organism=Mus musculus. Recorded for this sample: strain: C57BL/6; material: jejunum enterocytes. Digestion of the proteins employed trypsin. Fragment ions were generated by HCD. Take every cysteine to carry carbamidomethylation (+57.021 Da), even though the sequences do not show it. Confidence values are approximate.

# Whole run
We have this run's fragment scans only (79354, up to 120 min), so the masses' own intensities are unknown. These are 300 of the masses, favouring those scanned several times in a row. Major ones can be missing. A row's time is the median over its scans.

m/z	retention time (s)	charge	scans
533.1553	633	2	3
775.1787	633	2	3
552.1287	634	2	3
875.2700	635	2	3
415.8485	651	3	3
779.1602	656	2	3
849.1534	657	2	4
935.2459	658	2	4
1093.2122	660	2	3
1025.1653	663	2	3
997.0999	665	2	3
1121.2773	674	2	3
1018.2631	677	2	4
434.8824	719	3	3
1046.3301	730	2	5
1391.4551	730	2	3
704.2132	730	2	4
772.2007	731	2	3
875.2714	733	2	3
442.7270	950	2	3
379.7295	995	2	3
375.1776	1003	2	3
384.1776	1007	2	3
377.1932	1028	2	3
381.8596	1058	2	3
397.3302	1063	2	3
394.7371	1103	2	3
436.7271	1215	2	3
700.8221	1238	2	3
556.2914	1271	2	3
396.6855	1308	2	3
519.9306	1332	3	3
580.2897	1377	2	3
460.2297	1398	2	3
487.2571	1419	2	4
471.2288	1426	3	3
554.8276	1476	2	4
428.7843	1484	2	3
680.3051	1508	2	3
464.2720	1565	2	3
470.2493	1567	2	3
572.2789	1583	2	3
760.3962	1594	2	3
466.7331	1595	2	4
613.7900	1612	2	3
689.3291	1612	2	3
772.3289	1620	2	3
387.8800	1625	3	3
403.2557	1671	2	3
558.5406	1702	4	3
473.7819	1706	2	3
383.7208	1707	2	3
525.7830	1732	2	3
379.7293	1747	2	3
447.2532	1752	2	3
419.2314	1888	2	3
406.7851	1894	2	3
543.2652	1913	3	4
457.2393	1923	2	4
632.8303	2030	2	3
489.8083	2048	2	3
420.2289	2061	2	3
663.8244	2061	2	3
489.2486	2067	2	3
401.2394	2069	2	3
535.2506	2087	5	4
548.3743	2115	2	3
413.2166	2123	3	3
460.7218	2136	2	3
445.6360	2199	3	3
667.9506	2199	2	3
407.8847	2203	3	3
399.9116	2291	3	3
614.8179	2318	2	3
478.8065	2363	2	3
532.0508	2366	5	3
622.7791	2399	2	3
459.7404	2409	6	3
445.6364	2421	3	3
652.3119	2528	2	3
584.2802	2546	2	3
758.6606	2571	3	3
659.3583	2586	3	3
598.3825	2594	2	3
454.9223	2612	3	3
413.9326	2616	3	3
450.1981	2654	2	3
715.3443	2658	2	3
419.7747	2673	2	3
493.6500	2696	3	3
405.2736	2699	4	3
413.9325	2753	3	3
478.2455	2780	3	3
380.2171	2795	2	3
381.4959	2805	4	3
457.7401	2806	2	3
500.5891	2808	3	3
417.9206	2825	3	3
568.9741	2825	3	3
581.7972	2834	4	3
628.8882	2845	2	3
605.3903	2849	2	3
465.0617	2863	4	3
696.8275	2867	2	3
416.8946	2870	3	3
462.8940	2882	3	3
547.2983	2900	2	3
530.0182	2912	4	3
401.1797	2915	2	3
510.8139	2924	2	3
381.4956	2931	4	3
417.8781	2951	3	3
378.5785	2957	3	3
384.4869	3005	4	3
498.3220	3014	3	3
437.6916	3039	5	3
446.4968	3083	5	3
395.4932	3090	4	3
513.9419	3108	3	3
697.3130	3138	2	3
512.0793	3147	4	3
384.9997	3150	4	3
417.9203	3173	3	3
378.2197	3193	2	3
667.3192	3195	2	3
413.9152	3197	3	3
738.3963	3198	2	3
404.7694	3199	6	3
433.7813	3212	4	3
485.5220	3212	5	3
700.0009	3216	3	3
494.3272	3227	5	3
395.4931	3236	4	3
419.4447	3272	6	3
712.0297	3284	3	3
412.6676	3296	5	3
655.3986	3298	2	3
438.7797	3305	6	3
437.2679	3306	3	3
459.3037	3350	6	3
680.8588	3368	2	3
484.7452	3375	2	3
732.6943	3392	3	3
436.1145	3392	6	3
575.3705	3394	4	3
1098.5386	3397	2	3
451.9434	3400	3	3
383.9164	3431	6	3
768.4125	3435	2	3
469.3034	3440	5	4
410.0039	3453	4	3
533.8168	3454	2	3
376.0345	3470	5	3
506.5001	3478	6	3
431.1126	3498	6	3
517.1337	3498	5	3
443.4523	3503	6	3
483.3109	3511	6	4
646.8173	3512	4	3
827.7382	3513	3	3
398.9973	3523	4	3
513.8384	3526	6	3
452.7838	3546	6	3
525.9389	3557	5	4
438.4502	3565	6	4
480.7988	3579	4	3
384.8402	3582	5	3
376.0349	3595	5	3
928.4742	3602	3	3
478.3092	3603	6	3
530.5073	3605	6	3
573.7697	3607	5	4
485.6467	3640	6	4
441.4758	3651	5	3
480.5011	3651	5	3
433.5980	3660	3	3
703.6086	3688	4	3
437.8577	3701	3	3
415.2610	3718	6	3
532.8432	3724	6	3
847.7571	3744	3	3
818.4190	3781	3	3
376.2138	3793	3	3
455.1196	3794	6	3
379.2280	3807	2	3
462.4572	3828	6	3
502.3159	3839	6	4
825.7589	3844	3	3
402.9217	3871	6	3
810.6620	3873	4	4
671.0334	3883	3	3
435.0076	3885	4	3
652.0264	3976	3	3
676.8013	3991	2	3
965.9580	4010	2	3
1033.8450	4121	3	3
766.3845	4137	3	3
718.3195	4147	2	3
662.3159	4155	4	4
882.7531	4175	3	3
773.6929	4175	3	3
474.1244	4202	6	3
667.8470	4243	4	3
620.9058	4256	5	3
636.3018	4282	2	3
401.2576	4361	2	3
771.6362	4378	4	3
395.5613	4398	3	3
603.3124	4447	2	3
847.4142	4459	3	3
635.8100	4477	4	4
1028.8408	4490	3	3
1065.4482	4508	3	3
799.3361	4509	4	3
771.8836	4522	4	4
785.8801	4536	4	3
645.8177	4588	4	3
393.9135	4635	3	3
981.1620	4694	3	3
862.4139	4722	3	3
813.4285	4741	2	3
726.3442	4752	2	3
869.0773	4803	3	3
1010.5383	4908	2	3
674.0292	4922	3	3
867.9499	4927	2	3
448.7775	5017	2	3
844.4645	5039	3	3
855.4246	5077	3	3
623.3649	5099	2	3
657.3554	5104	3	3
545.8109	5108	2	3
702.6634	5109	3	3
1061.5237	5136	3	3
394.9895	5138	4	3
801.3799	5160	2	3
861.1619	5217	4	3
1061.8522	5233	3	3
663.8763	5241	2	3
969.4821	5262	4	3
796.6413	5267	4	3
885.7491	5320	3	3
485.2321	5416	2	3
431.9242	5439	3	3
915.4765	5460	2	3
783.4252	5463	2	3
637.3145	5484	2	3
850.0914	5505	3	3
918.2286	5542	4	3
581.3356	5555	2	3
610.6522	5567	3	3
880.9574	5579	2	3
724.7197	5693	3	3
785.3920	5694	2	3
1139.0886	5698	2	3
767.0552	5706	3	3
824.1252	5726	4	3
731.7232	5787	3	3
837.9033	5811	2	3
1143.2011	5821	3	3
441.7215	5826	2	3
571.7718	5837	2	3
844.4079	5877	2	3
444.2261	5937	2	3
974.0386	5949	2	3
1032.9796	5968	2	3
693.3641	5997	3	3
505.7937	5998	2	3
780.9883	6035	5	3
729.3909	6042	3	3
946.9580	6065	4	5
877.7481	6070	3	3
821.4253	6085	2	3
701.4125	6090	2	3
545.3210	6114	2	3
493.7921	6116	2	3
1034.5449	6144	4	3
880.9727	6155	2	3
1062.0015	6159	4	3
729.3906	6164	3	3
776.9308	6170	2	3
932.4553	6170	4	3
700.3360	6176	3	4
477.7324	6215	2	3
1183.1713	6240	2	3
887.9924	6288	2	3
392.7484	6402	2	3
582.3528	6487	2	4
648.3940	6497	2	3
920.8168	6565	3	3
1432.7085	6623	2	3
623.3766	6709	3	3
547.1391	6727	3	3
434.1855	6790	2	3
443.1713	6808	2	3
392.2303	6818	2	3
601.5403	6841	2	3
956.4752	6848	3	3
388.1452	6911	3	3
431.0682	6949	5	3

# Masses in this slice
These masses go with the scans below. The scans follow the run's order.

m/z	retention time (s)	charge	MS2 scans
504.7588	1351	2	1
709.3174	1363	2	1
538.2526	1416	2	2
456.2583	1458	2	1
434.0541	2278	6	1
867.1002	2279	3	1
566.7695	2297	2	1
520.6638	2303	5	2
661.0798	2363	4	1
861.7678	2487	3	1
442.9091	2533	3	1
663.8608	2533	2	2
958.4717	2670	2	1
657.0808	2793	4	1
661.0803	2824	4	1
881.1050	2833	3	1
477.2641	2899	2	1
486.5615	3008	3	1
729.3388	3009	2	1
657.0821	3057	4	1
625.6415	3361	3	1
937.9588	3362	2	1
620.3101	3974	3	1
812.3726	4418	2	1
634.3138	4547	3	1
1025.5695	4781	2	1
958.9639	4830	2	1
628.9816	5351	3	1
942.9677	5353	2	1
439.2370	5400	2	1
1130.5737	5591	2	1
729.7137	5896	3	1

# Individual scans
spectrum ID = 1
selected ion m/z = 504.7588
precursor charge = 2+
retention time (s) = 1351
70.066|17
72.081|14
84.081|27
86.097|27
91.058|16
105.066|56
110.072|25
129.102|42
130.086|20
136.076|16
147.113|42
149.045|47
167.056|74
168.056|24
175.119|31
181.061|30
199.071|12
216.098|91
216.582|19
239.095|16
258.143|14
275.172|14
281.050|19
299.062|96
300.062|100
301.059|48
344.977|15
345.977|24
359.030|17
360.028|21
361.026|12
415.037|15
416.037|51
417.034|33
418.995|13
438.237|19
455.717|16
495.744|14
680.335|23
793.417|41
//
Marked peaks: y1+ +K (147.113), y2+ +Q (275.172), y3+ +Y (438.237), y5+ +NQ (680.335), y6+ +L (793.417), b2+ +SQ (216.098), y1-H2O+ (129.102), y1-NH3+ (130.086), y2-NH3+ (258.143), b2-NH3+ (199.071), immonium K-NH3 (84.081), immonium L/I (86.097), immonium Y (136.076)
Possible peptides: {"SQLNQYQK": "very strong, 99%"}

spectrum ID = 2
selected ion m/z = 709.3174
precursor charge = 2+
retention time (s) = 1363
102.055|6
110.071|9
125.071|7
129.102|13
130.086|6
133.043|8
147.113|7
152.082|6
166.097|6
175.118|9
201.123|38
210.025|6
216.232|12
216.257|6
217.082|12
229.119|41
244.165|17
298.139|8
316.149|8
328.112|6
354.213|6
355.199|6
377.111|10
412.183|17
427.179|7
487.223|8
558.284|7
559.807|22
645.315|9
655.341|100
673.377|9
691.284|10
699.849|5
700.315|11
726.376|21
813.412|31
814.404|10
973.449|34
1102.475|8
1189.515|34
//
Marked peaks: y1+ +K (147.113), y2+ +P (244.165), y5+ +GEQ (558.284), y6+ +P (655.341), y7+ +A (726.376), y8+ +S (813.412), y9+ +C (973.449), y9++ (487.223), y10+ +E (1102.475), y11+ +S (1189.515), b2+ +VE (229.119), b3+ +S (316.149), y1-H2O+ (129.102), y1-NH3+ (130.086), y3-H2O+ (354.213), y3-NH3+ (355.199), b3-H2O+ (298.139), b4-H2O+ (427.179), a2+ (201.123), parent-H2O++ (700.315), internal-ES (217.082), internal-SEC (377.111), internal-PGEQ (412.183), immonium E (102.055), immonium C(cam) (133.043)
Possible peptides: {"VESECSAPGEQPK": "very strong, 99%"}

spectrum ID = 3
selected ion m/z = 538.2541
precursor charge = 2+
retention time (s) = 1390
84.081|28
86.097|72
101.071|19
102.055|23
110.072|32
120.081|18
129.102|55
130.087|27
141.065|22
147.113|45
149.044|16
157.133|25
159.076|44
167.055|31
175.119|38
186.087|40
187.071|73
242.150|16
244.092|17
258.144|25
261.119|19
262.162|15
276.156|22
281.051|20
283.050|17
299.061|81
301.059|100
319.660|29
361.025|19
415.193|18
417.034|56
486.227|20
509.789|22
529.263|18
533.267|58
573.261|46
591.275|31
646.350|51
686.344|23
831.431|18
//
Marked peaks: -
Possible peptides: unidentified

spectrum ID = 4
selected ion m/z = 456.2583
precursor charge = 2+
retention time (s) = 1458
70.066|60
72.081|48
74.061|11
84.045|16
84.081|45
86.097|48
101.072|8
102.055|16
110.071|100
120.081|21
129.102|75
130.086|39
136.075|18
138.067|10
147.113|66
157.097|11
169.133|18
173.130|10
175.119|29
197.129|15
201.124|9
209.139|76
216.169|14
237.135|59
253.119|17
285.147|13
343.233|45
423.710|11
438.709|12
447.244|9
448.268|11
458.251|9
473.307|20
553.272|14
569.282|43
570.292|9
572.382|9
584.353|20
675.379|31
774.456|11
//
Marked peaks: y1+ +K (147.113), y3+ +PV (343.233), y6+ +FGQ (675.379), y7+ +V (774.456), b2+ +HV (237.135), b5+ +FGQ (569.282), b5++ (285.147), y1-H2O+ (129.102), y1-NH3+ (130.086), a2+ (209.139), internal-PV-CO (169.133), internal-PV (197.129), immonium P (70.066), immonium V (72.081), immonium Q-NH3 (84.045), immonium K-NH3 (84.081), immonium Q (101.072), immonium H (110.071), immonium F (120.081)
Possible peptides: {"HVFGQPVK": "strong, 95%"}

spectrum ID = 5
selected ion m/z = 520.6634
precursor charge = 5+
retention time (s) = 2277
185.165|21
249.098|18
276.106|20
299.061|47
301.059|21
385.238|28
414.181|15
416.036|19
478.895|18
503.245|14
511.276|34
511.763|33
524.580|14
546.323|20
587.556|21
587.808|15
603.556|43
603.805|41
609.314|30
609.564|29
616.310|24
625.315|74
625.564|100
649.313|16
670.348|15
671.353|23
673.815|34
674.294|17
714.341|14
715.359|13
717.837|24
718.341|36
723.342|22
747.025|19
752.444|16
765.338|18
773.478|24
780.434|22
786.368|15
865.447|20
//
Marked peaks: y5+ (546.323), y7+ +PH (780.434), y11++ (649.313), y12++ +H (717.837), y12+++ (478.895), y13++ +H (786.368), y13+++ (524.580), b18+++ (714.341), y12++ M+1 (718.341)
Possible peptides: {"TSNRPLM(ox)VIHHLDECPHSQALK": "strong, 90%"}

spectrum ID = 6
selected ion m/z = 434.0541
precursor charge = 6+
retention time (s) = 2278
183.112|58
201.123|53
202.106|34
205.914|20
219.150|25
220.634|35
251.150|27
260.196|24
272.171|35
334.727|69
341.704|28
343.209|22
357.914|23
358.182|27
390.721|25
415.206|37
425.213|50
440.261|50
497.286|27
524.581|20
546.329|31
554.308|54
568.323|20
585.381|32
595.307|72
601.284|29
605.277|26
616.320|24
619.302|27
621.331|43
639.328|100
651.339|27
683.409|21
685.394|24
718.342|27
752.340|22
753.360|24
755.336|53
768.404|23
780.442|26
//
The same neutral mass as scan 5, in a different charge state and at about the same time. The peaks in common include scan 5's y5+, y7+ and y13+++.
Marked peaks: y2+ +LK (260.196), y5+ +SQA (546.329), y7+ +PH (780.442), y7++ (390.721), y13+++ (524.581), y15+++ +VI (595.307)
Possible peptides: {"TSNRPLM(ox)VIHHLDECPHSQALK": "weak, 60%"}

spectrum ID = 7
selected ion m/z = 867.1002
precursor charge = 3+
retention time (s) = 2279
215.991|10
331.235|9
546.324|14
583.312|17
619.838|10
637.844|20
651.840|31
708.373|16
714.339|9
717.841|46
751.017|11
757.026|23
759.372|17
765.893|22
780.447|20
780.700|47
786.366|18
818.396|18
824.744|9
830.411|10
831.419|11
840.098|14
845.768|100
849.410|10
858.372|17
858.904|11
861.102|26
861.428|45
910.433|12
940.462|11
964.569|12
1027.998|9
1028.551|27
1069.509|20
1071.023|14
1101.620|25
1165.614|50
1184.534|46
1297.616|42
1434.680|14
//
Same neutral mass as scan 5, in a different charge state and at about the same time. The peaks in common include scan 5's y5+, y7+, y12++ and y13++.
Marked peaks: y3+ +ALK (331.235), y5+ +SQ (546.324), y7+ +PH (780.447), y8+ +C (940.462), y9+ +E (1069.509), y10+ +D (1184.534), y11+ +L (1297.616), y12+ +H (1434.680), y12++ (717.841), y13++ +H (786.366), b9+ (1028.551), b10+ +H (1165.614), b10++ (583.312), b11++ +H (651.840), b12++ +L (708.373), b13++ +D (765.893), b14++ +E (830.411), b15++ +C (910.433), b10-CH4SO+ (1101.620), parent-CH4SO+++ (845.768), parent-H2O+++ (861.102), parent-NH3+++ (861.428)
Possible peptides: {"TSNRPLM(ox)VIHHLDECPHSQALK": "strong, 90%"}

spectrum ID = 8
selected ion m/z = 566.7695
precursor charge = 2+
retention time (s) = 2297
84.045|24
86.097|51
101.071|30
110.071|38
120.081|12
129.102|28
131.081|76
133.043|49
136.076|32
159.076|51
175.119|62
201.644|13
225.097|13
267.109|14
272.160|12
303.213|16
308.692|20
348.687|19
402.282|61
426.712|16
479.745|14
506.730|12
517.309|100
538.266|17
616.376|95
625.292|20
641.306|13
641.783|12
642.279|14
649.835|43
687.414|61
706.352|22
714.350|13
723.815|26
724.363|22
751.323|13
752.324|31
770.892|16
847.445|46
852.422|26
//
Marked peaks: y1+ +R (175.119), immonium E-H2O (84.045), immonium L/I (86.097), immonium C(cam) (133.043)
Possible peptides: {"TPEEVICER": "weak, 60%"}
Likely co-fragmented peptide: SALEHSVQCAVDVKR/3 at m/z 566.96, with b2+ (159.076), b3+ (272.160), y2+ (303.213), y3+ (402.282), y4+ (517.309), y5+ (616.376), b6+ (625.292), y6+ (687.414), b7+ (724.363), y7+ (847.445), b8+ (852.422)

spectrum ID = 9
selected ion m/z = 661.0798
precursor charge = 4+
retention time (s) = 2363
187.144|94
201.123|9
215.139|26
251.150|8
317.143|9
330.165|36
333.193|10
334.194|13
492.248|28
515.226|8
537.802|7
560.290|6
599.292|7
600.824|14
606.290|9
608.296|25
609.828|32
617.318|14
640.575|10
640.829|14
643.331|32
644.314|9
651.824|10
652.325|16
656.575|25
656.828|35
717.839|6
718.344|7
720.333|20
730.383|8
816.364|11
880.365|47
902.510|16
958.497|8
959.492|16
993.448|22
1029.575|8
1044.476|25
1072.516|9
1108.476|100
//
Marked peaks: -
Possible peptides: no reliable match

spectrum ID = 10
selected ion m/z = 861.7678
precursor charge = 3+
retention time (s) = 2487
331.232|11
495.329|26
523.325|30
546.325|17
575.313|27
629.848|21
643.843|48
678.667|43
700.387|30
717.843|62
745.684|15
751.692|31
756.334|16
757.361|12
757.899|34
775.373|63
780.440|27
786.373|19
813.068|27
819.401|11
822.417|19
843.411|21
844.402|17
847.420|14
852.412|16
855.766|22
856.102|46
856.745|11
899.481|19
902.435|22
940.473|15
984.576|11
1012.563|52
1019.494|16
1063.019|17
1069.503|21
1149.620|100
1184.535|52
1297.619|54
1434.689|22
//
Relative to scan 7, this peptide measures about 16.00 Da lighter. The peaks in common include scan 7's y7+, y8+, y9+, y10+, y11+, y12+, y12++ and y13++. Shifted by that mass, divided by the ion's charge: that scan's b9+ to 1012.563, b10+ to 1149.620, b10++ to 575.313, b11++ to 643.843, b12++ to 700.387.
Marked peaks: y3+ +ALK (331.232), y5+ +SQ (546.325), y7+ +PH (780.440), y8+ +C (940.473), y9+ +E (1069.503), y10+ +D (1184.535), y11+ +L (1297.619), y12+ +H (1434.689), y12++ (717.843), y13++ +H (786.373), b8+ (899.481), b9+ +I (1012.563), b10+ +H (1149.620), b10++ (575.313), b11++ +H (643.843), b12++ +L (700.387), b13++ +D (757.899), b14++ +E (822.417), b15++ +C (902.435), b17++ +PH (1019.494), b18++ +S (1063.019), parent-H2O+++ (855.766), parent-NH3+++ (856.102)
Possible peptides: {"TSNRPLMVIHHLDECPHSQALK": "very strong, 99%"}

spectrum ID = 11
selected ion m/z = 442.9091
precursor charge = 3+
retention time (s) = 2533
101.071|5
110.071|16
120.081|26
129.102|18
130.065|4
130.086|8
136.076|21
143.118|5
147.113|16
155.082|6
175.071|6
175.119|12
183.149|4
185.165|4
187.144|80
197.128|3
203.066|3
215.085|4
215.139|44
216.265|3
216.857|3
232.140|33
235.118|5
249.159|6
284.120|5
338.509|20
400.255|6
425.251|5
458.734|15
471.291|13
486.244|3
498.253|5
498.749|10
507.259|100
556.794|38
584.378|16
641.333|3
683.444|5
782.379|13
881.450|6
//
Marked peaks: y1+ +R (175.119), y2+ +G (232.140), y9++ (458.734), y10++ +P (507.259), y10+++ (338.509), y11++ +V (556.794), b2+ +TI (215.139), y4-NH3+ (486.244), y10-H2O++ (498.253), y10-NH3++ (498.749), b2-H2O+ (197.128), a2+ (187.144), internal-PG (155.082)
Possible peptides: {"TIVPGGLADRDGR": "strong, 90%"}
Likely co-fragmented peptide: DSVIAGPVK/2 at m/z 443.26, with y1+ (147.113), b2+ (203.066), y4+ (400.255), y5+ (471.291), y6+ (584.378), y7+ (683.444)

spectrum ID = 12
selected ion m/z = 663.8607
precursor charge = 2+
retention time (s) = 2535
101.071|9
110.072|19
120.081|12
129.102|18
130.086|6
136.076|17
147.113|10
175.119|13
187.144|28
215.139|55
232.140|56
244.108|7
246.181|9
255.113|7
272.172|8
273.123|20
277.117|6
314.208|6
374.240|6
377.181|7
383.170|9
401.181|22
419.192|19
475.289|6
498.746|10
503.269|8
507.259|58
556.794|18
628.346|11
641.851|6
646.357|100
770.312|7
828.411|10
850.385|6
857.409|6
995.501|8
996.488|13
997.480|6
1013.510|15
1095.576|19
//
The same neutral mass as scan 11, at another charge and at about the same time. Shared peaks include scan 11's b2+, y1+, y2+, y10++ and y11++.
Marked peaks: y1+ +R (175.119), y2+ +G (232.140), y4+ +RD (503.269), y10+ (1013.510), y10++ (507.259), y11++ +V (556.794), b2+ +TI (215.139), b3+ +V (314.208), b11+ (1095.576), y10-H2O+ (995.501), y10-NH3+ (996.488), y10-NH3++ (498.746), a2+ (187.144)
Possible peptides: {"TIVPGGLADRDGR": "strong, 90%"}

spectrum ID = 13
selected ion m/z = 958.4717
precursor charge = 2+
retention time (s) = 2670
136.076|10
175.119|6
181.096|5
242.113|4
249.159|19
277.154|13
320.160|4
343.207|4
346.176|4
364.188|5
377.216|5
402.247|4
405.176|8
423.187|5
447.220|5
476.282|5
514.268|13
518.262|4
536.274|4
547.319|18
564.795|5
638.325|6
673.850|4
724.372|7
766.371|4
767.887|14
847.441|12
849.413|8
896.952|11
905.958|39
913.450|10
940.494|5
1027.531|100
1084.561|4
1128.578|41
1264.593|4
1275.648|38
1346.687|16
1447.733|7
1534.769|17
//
Marked peaks: -
Possible peptides: not identified

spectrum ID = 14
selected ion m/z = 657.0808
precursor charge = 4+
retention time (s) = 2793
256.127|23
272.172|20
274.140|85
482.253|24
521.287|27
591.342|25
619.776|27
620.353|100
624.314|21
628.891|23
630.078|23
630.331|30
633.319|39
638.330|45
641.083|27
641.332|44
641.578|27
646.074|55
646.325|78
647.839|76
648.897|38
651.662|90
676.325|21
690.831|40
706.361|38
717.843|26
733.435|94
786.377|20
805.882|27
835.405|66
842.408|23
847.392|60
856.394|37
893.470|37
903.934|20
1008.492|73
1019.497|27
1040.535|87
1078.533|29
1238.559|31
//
Marked peaks: -
Possible peptides: no peptide assigned

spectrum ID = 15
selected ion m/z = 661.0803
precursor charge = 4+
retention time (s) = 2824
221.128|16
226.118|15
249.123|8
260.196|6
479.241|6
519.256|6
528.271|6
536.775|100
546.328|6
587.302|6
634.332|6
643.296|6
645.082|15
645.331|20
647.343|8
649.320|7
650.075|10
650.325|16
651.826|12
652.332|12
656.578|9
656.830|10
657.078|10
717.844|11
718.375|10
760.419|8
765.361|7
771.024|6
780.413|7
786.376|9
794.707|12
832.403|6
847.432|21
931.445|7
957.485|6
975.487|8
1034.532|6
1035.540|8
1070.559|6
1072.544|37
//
Marked peaks: -
Possible peptides: unassigned

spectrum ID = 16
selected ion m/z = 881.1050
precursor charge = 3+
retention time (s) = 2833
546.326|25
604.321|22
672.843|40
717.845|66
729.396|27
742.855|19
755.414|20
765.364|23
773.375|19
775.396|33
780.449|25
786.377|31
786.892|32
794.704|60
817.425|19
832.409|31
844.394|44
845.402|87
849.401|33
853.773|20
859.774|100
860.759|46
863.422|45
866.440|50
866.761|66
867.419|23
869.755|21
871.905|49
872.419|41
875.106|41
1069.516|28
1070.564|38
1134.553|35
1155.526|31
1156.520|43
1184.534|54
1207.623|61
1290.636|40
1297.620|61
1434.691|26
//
Marked peaks: -
Possible peptides: unassigned

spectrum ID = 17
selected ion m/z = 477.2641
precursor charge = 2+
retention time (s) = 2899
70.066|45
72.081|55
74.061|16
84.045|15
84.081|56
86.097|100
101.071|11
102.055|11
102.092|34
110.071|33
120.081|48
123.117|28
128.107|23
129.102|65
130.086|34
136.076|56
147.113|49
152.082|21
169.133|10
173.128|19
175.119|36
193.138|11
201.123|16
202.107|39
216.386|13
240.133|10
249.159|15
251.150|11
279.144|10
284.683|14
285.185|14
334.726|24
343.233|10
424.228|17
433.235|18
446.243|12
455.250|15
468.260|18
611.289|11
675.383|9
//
Marked peaks: -
Possible peptides: no confident match

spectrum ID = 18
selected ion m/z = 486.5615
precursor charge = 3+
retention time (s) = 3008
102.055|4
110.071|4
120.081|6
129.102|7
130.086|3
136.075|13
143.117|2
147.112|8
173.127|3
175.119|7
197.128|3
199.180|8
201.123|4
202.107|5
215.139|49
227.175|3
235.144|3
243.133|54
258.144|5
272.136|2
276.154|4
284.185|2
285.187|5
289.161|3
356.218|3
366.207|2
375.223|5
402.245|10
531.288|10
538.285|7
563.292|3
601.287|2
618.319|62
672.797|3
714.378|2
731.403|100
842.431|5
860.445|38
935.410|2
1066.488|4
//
Marked peaks: y1+ +K (147.112), y7+ (935.410), y11++ (672.797), b2+ +LS (201.123), b3+ +G (258.144), y1-H2O+ (129.102), y1-NH3+ (130.086), a2+ (173.127), immonium E (102.055), immonium H (110.071), immonium F (120.081), immonium Y (136.075)
Possible peptides: {"LSGHQFEDYSFK": "strong, 90%"}

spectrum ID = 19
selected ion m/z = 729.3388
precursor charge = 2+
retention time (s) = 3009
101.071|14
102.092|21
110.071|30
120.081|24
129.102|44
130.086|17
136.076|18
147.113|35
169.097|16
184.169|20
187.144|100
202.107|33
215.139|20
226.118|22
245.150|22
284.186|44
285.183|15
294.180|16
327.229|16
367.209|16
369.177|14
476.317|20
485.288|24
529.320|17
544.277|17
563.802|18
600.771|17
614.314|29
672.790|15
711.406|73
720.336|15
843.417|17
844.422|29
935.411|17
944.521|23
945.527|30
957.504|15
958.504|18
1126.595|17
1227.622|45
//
The same neutral mass as scan 18, at another charge and at about the same time. The peaks in common include that scan's y1+, y7+ and y11++.
Marked peaks: y1+ +K (147.113), y2+ +F (294.180), y4+ +YS (544.277), y7+ +FED (935.411), y9++ +HQ (600.771), y11++ +SG (672.790), y1-H2O+ (129.102), y1-NH3+ (130.086), parent-H2O++ (720.336), immonium Q (101.071), immonium H (110.071), immonium F (120.081), immonium Y (136.076)
Possible peptides: {"LSGHQFEDYSFK": "very strong, 99%"}

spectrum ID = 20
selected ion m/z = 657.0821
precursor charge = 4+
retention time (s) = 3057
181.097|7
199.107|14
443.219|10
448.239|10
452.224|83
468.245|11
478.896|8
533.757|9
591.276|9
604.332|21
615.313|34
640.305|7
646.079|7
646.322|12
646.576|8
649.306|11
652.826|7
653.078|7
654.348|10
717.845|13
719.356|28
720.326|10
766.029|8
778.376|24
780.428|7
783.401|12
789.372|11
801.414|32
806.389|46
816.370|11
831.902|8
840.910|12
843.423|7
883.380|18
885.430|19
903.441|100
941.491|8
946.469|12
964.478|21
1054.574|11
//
Marked peaks: -
Possible peptides: unassigned

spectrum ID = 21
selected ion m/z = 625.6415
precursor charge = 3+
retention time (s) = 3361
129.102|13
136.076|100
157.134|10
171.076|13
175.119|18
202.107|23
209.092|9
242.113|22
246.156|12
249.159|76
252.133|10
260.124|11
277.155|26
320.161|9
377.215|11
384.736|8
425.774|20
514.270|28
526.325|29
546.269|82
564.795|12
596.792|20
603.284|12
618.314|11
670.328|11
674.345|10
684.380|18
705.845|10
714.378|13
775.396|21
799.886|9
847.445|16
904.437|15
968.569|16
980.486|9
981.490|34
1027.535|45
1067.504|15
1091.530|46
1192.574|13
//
Marked peaks: y1+ +R (175.119), y3+ +TT (377.215), y6+ +HAV (684.380), y7+ +Y (847.445), y9+ +PM(ox) (1091.530), y9++ (546.269), y10+ +T (1192.574), y10++ (596.792), y11++ +F (670.328), y12++ +A (705.845), y14++ +ST (799.886), b2+ +IY (277.155), y9-CH4SO+ (1027.535), y9-CH4SO++ (514.270), y10-CH4SO++ (564.795), a2+ (249.159), internal-STA-H2O (242.113), internal-STA (260.124), internal-TAF (320.161), immonium Y (136.076)
Possible peptides: {"IYSTAFTPM(ox)YHAVTTR": "very strong, 99%"}

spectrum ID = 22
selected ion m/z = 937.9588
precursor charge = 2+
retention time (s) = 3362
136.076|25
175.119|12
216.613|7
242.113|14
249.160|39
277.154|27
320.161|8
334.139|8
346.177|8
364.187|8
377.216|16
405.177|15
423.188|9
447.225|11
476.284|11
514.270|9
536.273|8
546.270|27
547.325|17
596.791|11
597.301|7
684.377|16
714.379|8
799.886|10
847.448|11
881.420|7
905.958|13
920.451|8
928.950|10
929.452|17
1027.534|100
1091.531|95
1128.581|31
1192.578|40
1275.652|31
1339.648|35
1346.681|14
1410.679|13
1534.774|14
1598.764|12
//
The same neutral mass as scan 21, at another charge and at about the same time. The peaks in common include scan 21's y3+, y6+, y7+, y9+, y9++, y10+, y10++ and y14++.
Marked peaks: y1+ +R (175.119), y3+ +TT (377.216), y4+ +V (476.284), y5+ +A (547.325), y6+ +H (684.377), y7+ +Y (847.448), y9+ +PM(ox) (1091.531), y9++ (546.270), y10+ +T (1192.578), y10++ (596.791), y11+ +F (1339.648), y12+ +A (1410.679), y14+ +ST (1598.764), y14++ (799.886), y15++ +Y (881.420), b2+ +IY (277.154), b3+ +S (364.187), b5+ +TA (536.273), y9-CH4SO+ (1027.534), y9-CH4SO++ (514.270), y10-CH4SO+ (1128.581), y11-CH4SO+ (1275.652), y12-CH4SO+ (1346.681), y14-CH4SO+ (1534.774), b3-H2O+ (346.177), b4-H2O+ (447.225), a2+ (249.160), parent-CH4SO++ (905.958), parent-H2O++ (928.950), parent-NH3++ (929.452), internal-TAF (320.161), internal-YSTA (423.188), immonium Y (136.076)
Possible peptides: {"IYSTAFTPM(ox)YHAVTTR": "very strong, 99%"}

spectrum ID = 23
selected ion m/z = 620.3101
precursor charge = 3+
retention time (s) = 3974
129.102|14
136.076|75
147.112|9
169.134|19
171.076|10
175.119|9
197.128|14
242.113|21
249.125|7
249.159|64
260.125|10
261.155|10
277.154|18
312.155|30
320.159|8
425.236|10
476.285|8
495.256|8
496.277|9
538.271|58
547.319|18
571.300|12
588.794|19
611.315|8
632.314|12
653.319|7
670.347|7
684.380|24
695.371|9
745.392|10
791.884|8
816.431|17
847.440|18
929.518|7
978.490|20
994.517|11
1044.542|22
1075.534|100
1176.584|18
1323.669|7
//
Against scan 21, the neutral mass is about 15.99 Da lighter. The peaks in common include that scan's b2+, y1+, y6+ and y7+. Shifted by that mass, divided by the ion's charge: that scan's y9+ to 1075.534, y9++ to 538.271, y10+ to 1176.584, y10++ to 588.794, y14++ to 791.884.
Marked peaks: y1+ +R (175.119), y4+ +VTT (476.285), y5+ +A (547.319), y6+ +H (684.380), y7+ +Y (847.440), y8+ +M (978.490), y9+ +P (1075.534), y9++ (538.271), y10+ +T (1176.584), y10++ (588.794), y14++ (791.884), b2+ +IY (277.154), y11-H2O++ (653.319), a2+ (249.159), internal-STA-H2O (242.113), internal-FT (249.125), internal-STA (260.125), internal-TAF (320.159), immonium Y (136.076)
Possible peptides: {"IYSTAFTPMYHAVTTR": "very strong, 99%"}

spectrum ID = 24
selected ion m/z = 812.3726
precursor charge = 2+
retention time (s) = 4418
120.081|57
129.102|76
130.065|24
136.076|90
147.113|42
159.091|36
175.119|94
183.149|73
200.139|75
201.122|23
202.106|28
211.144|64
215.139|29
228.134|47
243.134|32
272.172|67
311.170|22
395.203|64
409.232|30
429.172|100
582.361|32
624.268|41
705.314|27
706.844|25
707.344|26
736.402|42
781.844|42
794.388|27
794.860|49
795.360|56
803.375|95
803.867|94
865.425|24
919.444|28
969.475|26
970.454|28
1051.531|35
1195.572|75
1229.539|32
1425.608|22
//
Marked peaks: y1+ +R (175.119), y3+ +GY (395.203), y6+ +VIE (736.402), y8+ +WE (1051.531), y10+ +GS (1195.572), y12+ +DD (1425.608), b3+ +(ac)-RDD (429.172), b10+ (1229.539), parent-H2O++ (803.375), parent-NH3++ (803.867), internal-IE-CO (215.139), internal-IE (243.134), immonium Y (136.076), immonium W (159.091)
Possible peptides: {"(ac)-RDDGSWEVIEGYR": "strong, 90%"}

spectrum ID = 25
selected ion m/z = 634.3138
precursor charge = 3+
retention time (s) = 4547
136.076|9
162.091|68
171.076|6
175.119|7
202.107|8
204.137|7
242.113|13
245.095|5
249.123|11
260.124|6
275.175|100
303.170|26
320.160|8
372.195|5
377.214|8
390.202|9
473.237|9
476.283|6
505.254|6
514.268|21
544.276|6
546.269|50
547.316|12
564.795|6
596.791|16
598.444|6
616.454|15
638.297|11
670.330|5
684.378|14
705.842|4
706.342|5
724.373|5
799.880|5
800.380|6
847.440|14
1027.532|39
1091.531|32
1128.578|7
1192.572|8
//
Relative to scan 22, the neutral mass is about 26.02 Da heavier. Recurring here: that scan's y5+, y6+, y7+, y9+, y9++, y10+, y10++ and y14++. Moved by the same mass: that scan's b2+ to 303.170, b3+ to 390.202.
Marked peaks: y1+ +R (175.119), y3+ +TT (377.214), y4+ +V (476.283), y5+ +A (547.316), y6+ +H (684.378), y7+ +Y (847.440), y9+ +PM(ox) (1091.531), y9++ (546.269), y10+ +T (1192.572), y10++ (596.791), y11++ +F (670.330), y12++ +A (705.842), y14++ +ST (799.880), b2+ +(+26)-IY (303.170), b3+ +S (390.202), y9-CH4SO+ (1027.532), y9-CH4SO++ (514.268), y10-CH4SO+ (1128.578), y10-CH4SO++ (564.795), b3-H2O+ (372.195), b4-H2O+ (473.237), b5-H2O+ (544.276), a2+ (275.175), internal-STA-H2O (242.113), internal-PM(ox) (245.095), internal-FT (249.123), internal-STA (260.124), internal-TAF (320.160), immonium Y (136.076), y12++ M+1 (706.342), y14++ M+1 (800.380)
Possible peptides: {"(+26)-IYSTAFTPM(ox)YHAVTTR": "strong, 85%"}

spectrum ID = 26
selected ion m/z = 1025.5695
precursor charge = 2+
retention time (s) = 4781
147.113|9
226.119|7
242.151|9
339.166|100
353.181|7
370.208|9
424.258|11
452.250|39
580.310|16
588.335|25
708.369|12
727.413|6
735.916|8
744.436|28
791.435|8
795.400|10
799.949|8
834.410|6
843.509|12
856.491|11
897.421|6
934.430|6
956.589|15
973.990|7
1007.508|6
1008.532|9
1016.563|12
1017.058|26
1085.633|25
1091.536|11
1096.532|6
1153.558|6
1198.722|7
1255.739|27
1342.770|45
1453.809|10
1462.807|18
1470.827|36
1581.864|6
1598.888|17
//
Marked peaks: y1+ +K (147.113), y6+ (588.335), y7+ +R (744.436), y8+ +V (843.509), y9+ +L (956.589), y14+ (1453.809), y14++ (727.413), y15+ +Q (1581.864), y15++ (791.435), b13+ (1462.807), b3-NH3+ (339.166), b4-NH3+ (452.250), b5-NH3+ (580.310), b6-NH3+ (708.369), b7-NH3+ (795.400), b15-H2O+ (1598.888), b15-H2O++ (799.949), parent-H2O++ (1016.563), parent-NH3++ (1017.058), internal-PQ (226.119), internal-QL (242.151), internal-QLQ (370.208)
Possible peptides: {"QVQLQQSGPQLVRPGTSVK": "strong, 90%"}

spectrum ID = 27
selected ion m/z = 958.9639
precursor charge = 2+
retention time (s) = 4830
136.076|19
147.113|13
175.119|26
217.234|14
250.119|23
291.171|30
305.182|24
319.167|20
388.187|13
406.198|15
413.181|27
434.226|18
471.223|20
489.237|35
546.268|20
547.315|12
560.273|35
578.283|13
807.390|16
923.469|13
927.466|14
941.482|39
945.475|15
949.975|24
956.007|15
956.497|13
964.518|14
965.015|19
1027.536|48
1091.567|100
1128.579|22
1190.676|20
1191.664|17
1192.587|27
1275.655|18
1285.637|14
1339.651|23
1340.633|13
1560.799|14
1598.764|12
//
Relative to scan 22, this peptide measures about 42.01 Da heavier. Recurring here: that scan's y1+, y5+, y9++, y10+, y11+ and y14+. Shifted by that mass: that scan's b2+ to 319.167, b3+ to 406.198, b5+ to 578.283.
Marked peaks: y1+ +R (175.119), y5+ (547.315), y9++ (546.268), y10+ +T (1192.587), y11+ +F (1339.651), y14+ +STA (1598.764), b2+ +(ac)-IY (319.167), b3+ +S (406.198), b5+ +TA (578.283), y9-CH4SO+ (1027.536), y10-CH4SO+ (1128.579), y11-CH4SO+ (1275.655), b3-H2O+ (388.187), b4-H2O+ (489.237), b5-H2O+ (560.273), a2+ (291.171), immonium Y (136.076)
Possible peptides: {"(ac)-IYSTAFTPM(ox)YHAVTTR": "strong, 85%"}

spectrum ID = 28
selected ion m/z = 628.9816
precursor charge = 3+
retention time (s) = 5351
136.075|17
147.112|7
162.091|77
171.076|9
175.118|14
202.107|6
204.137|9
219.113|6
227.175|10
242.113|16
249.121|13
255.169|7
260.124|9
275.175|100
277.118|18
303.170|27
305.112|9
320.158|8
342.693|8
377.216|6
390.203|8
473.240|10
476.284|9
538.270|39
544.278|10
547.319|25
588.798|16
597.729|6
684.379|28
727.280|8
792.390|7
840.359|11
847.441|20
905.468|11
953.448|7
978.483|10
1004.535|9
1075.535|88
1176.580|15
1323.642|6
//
Compared with scan 25, the neutral mass is about 16.00 Da lighter. The peaks in common include scan 25's b2+, b3+, y1+, y3+, y4+, y5+, y6+ and y7+. Shifted by that mass, divided by the ion's charge: that scan's y9+ to 1075.535, y9++ to 538.270, y10+ to 1176.580, y10++ to 588.798.
Marked peaks: y1+ +R (175.118), y3+ +TT (377.216), y4+ +V (476.284), y5+ +A (547.319), y6+ +H (684.379), y6++ (342.693), y7+ +Y (847.441), y8+ +M (978.483), y9+ +P (1075.535), y9++ (538.270), y10+ +T (1176.580), y10++ (588.798), y11+ +F (1323.642), b2+ +(+26)-IY (303.170), b3+ +S (390.203), b4-H2O+ (473.240), b5-H2O+ (544.278), b7-H2O+ (792.390), a2+ (275.175), internal-AF (219.113), internal-STA-H2O (242.113), internal-FT (249.121), internal-STA (260.124), internal-TAF (320.158), immonium Y (136.075)
Possible peptides: {"(+26)-IYSTAFTPMYHAVTTR": "strong, 85%"}

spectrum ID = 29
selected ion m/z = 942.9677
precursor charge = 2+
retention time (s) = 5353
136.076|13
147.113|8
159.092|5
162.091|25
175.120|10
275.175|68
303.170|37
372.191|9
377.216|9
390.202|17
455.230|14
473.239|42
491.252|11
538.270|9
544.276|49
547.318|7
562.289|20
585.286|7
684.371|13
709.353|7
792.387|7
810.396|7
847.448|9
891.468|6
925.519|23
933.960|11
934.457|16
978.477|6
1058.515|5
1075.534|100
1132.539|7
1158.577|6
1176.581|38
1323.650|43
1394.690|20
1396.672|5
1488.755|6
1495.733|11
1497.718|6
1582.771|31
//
The same neutral mass as scan 28, at another charge and at about the same time. The peaks in common include scan 28's y5+, y6+, y7+, y8+, y9+, y9++, y10+ and y11+.
Marked peaks: y1+ +R (175.120), y3+ +TT (377.216), y5+ +AV (547.318), y6+ +H (684.371), y7+ +Y (847.448), y8+ +M (978.477), y9+ +P (1075.534), y9++ (538.270), y10+ +T (1176.581), y11+ +F (1323.650), y12+ +A (1394.690), y13+ +T (1495.733), y14+ +S (1582.771), b2+ +(+26)-IY (303.170), b3+ +S (390.202), b4+ +T (491.252), b5+ +A (562.289), b6+ +F (709.353), b7+ +T (810.396), y9-NH3+ (1058.515), y10-H2O+ (1158.577), b3-H2O+ (372.191), b4-H2O+ (473.239), b5-H2O+ (544.276), b7-H2O+ (792.387), a2+ (275.175), parent-H2O++ (933.960), parent-NH3++ (934.457), immonium Y (136.076)
Possible peptides: {"(+26)-IYSTAFTPMYHAVTTR": "strong, 90%"}

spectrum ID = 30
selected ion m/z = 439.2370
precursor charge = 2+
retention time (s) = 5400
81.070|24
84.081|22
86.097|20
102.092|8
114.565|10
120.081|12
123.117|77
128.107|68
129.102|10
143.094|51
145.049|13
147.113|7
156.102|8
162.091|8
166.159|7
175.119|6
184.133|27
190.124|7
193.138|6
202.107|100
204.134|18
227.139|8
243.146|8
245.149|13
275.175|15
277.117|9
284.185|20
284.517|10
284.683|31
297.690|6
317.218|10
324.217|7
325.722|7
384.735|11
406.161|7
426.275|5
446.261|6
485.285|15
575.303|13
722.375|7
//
Marked peaks: y1+ +K (147.113), y2+ +G (204.134), y3+ +L (317.218), y4+ +E (446.261), y5+ +E (575.303), y6+ +F (722.375), b1+ +(ac)-L (156.102), y1-H2O+ (129.102), a1+ (128.107), a2+ (275.175), internal-FEE (406.161), immonium K-NH3 (84.081), immonium L/I (86.097), immonium F (120.081)
Possible peptides: {"(ac)-LFEELGK": "moderate, 75%"}

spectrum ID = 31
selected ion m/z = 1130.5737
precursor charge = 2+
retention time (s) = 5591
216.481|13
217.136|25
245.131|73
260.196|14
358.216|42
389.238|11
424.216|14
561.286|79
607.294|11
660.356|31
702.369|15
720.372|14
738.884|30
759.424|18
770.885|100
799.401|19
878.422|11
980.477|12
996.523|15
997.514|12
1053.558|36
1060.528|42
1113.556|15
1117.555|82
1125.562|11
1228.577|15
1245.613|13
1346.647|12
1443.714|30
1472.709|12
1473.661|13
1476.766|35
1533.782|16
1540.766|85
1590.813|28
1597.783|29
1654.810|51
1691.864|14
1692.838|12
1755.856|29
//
Marked peaks: y2+ +LK (260.196), y3+ +E (389.238), y5+ +GD (561.286), y6+ +V (660.356), y7+ +V (759.424), y10+ +PGM(ox) (1060.528), y11+ +G (1117.555), y12+ +Q (1245.613), y13+ +T (1346.647), y14+ +P (1443.714), y15+ +P (1540.766), y15++ (770.885), y16+ +G (1597.783), y16++ (799.401), y17+ +G (1654.810), y18+ +T (1755.856), b2+ +IM (245.131), b3+ +L (358.216), b7+ (720.372), y11-CH4SO+ (1053.558), y12-NH3+ (1228.577), y15-CH4SO+ (1476.766), y15-CH4SO++ (738.884), y16-CH4SO+ (1533.782), y17-CH4SO+ (1590.813), y18-CH4SO+ (1691.864), b7-H2O+ (702.369), b10-H2O+ (997.514), a2+ (217.136), internal-PPTQ (424.216)
Possible peptides: {"IMLFTGGPPTQGPGM(ox)VVGDELK": "very strong, 99%"}

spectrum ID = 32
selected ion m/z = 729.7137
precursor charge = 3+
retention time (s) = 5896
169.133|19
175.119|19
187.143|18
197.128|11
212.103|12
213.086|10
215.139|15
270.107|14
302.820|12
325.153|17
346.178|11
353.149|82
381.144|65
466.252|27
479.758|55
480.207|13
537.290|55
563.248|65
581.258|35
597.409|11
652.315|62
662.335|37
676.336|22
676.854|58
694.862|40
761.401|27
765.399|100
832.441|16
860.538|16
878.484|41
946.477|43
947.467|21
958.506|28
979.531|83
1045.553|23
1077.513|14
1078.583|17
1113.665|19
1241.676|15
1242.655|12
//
Marked peaks: y6+ (662.335), y7+ +V (761.401), y8+ +A (832.441), y10+ +VN (1045.553), y18++ (979.531), b9+ (946.477), b12+ +PVV (1241.676), y13-NH3++ (676.854), b3-H2O+ (212.103)
Possible peptides: {"ASAFALQEQPVVNAVIDDATK": "strong, 90%"}

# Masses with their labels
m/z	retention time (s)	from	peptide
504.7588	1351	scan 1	SQLNQYQK
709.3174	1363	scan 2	VESECSAPGEQPK
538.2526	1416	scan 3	unknown
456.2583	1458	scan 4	HVFGQPVK
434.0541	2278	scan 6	TSNRPLM(ox)VIHHLDECPHSQALK (uncertain)
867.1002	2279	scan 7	TSNRPLM(ox)VIHHLDECPHSQALK
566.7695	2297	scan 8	TPEEVICER (uncertain)
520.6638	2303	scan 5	TSNRPLM(ox)VIHHLDECPHSQALK
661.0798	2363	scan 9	unknown
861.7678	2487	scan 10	TSNRPLMVIHHLDECPHSQALK
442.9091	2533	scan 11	TIVPGGLADRDGR
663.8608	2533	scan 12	TIVPGGLADRDGR
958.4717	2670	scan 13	unknown
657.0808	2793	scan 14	unknown
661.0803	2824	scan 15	unknown
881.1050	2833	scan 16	unknown
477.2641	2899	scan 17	unknown
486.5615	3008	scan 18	LSGHQFEDYSFK
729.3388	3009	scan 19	LSGHQFEDYSFK
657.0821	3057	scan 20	unknown
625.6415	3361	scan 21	IYSTAFTPM(ox)YHAVTTR
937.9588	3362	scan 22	IYSTAFTPM(ox)YHAVTTR
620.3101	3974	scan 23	IYSTAFTPMYHAVTTR
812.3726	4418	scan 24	(ac)-RDDGSWEVIEGYR
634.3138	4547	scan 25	(+26)-IYSTAFTPM(ox)YHAVTTR
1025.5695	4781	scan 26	QVQLQQSGPQLVRPGTSVK
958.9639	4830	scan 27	(ac)-IYSTAFTPM(ox)YHAVTTR
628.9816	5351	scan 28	(+26)-IYSTAFTPMYHAVTTR
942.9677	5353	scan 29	(+26)-IYSTAFTPMYHAVTTR
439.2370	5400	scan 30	(ac)-LFEELGK (uncertain)
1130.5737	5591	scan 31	IMLFTGGPPTQGPGM(ox)VVGDELK
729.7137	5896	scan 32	ASAFALQEQPVVNAVIDDATK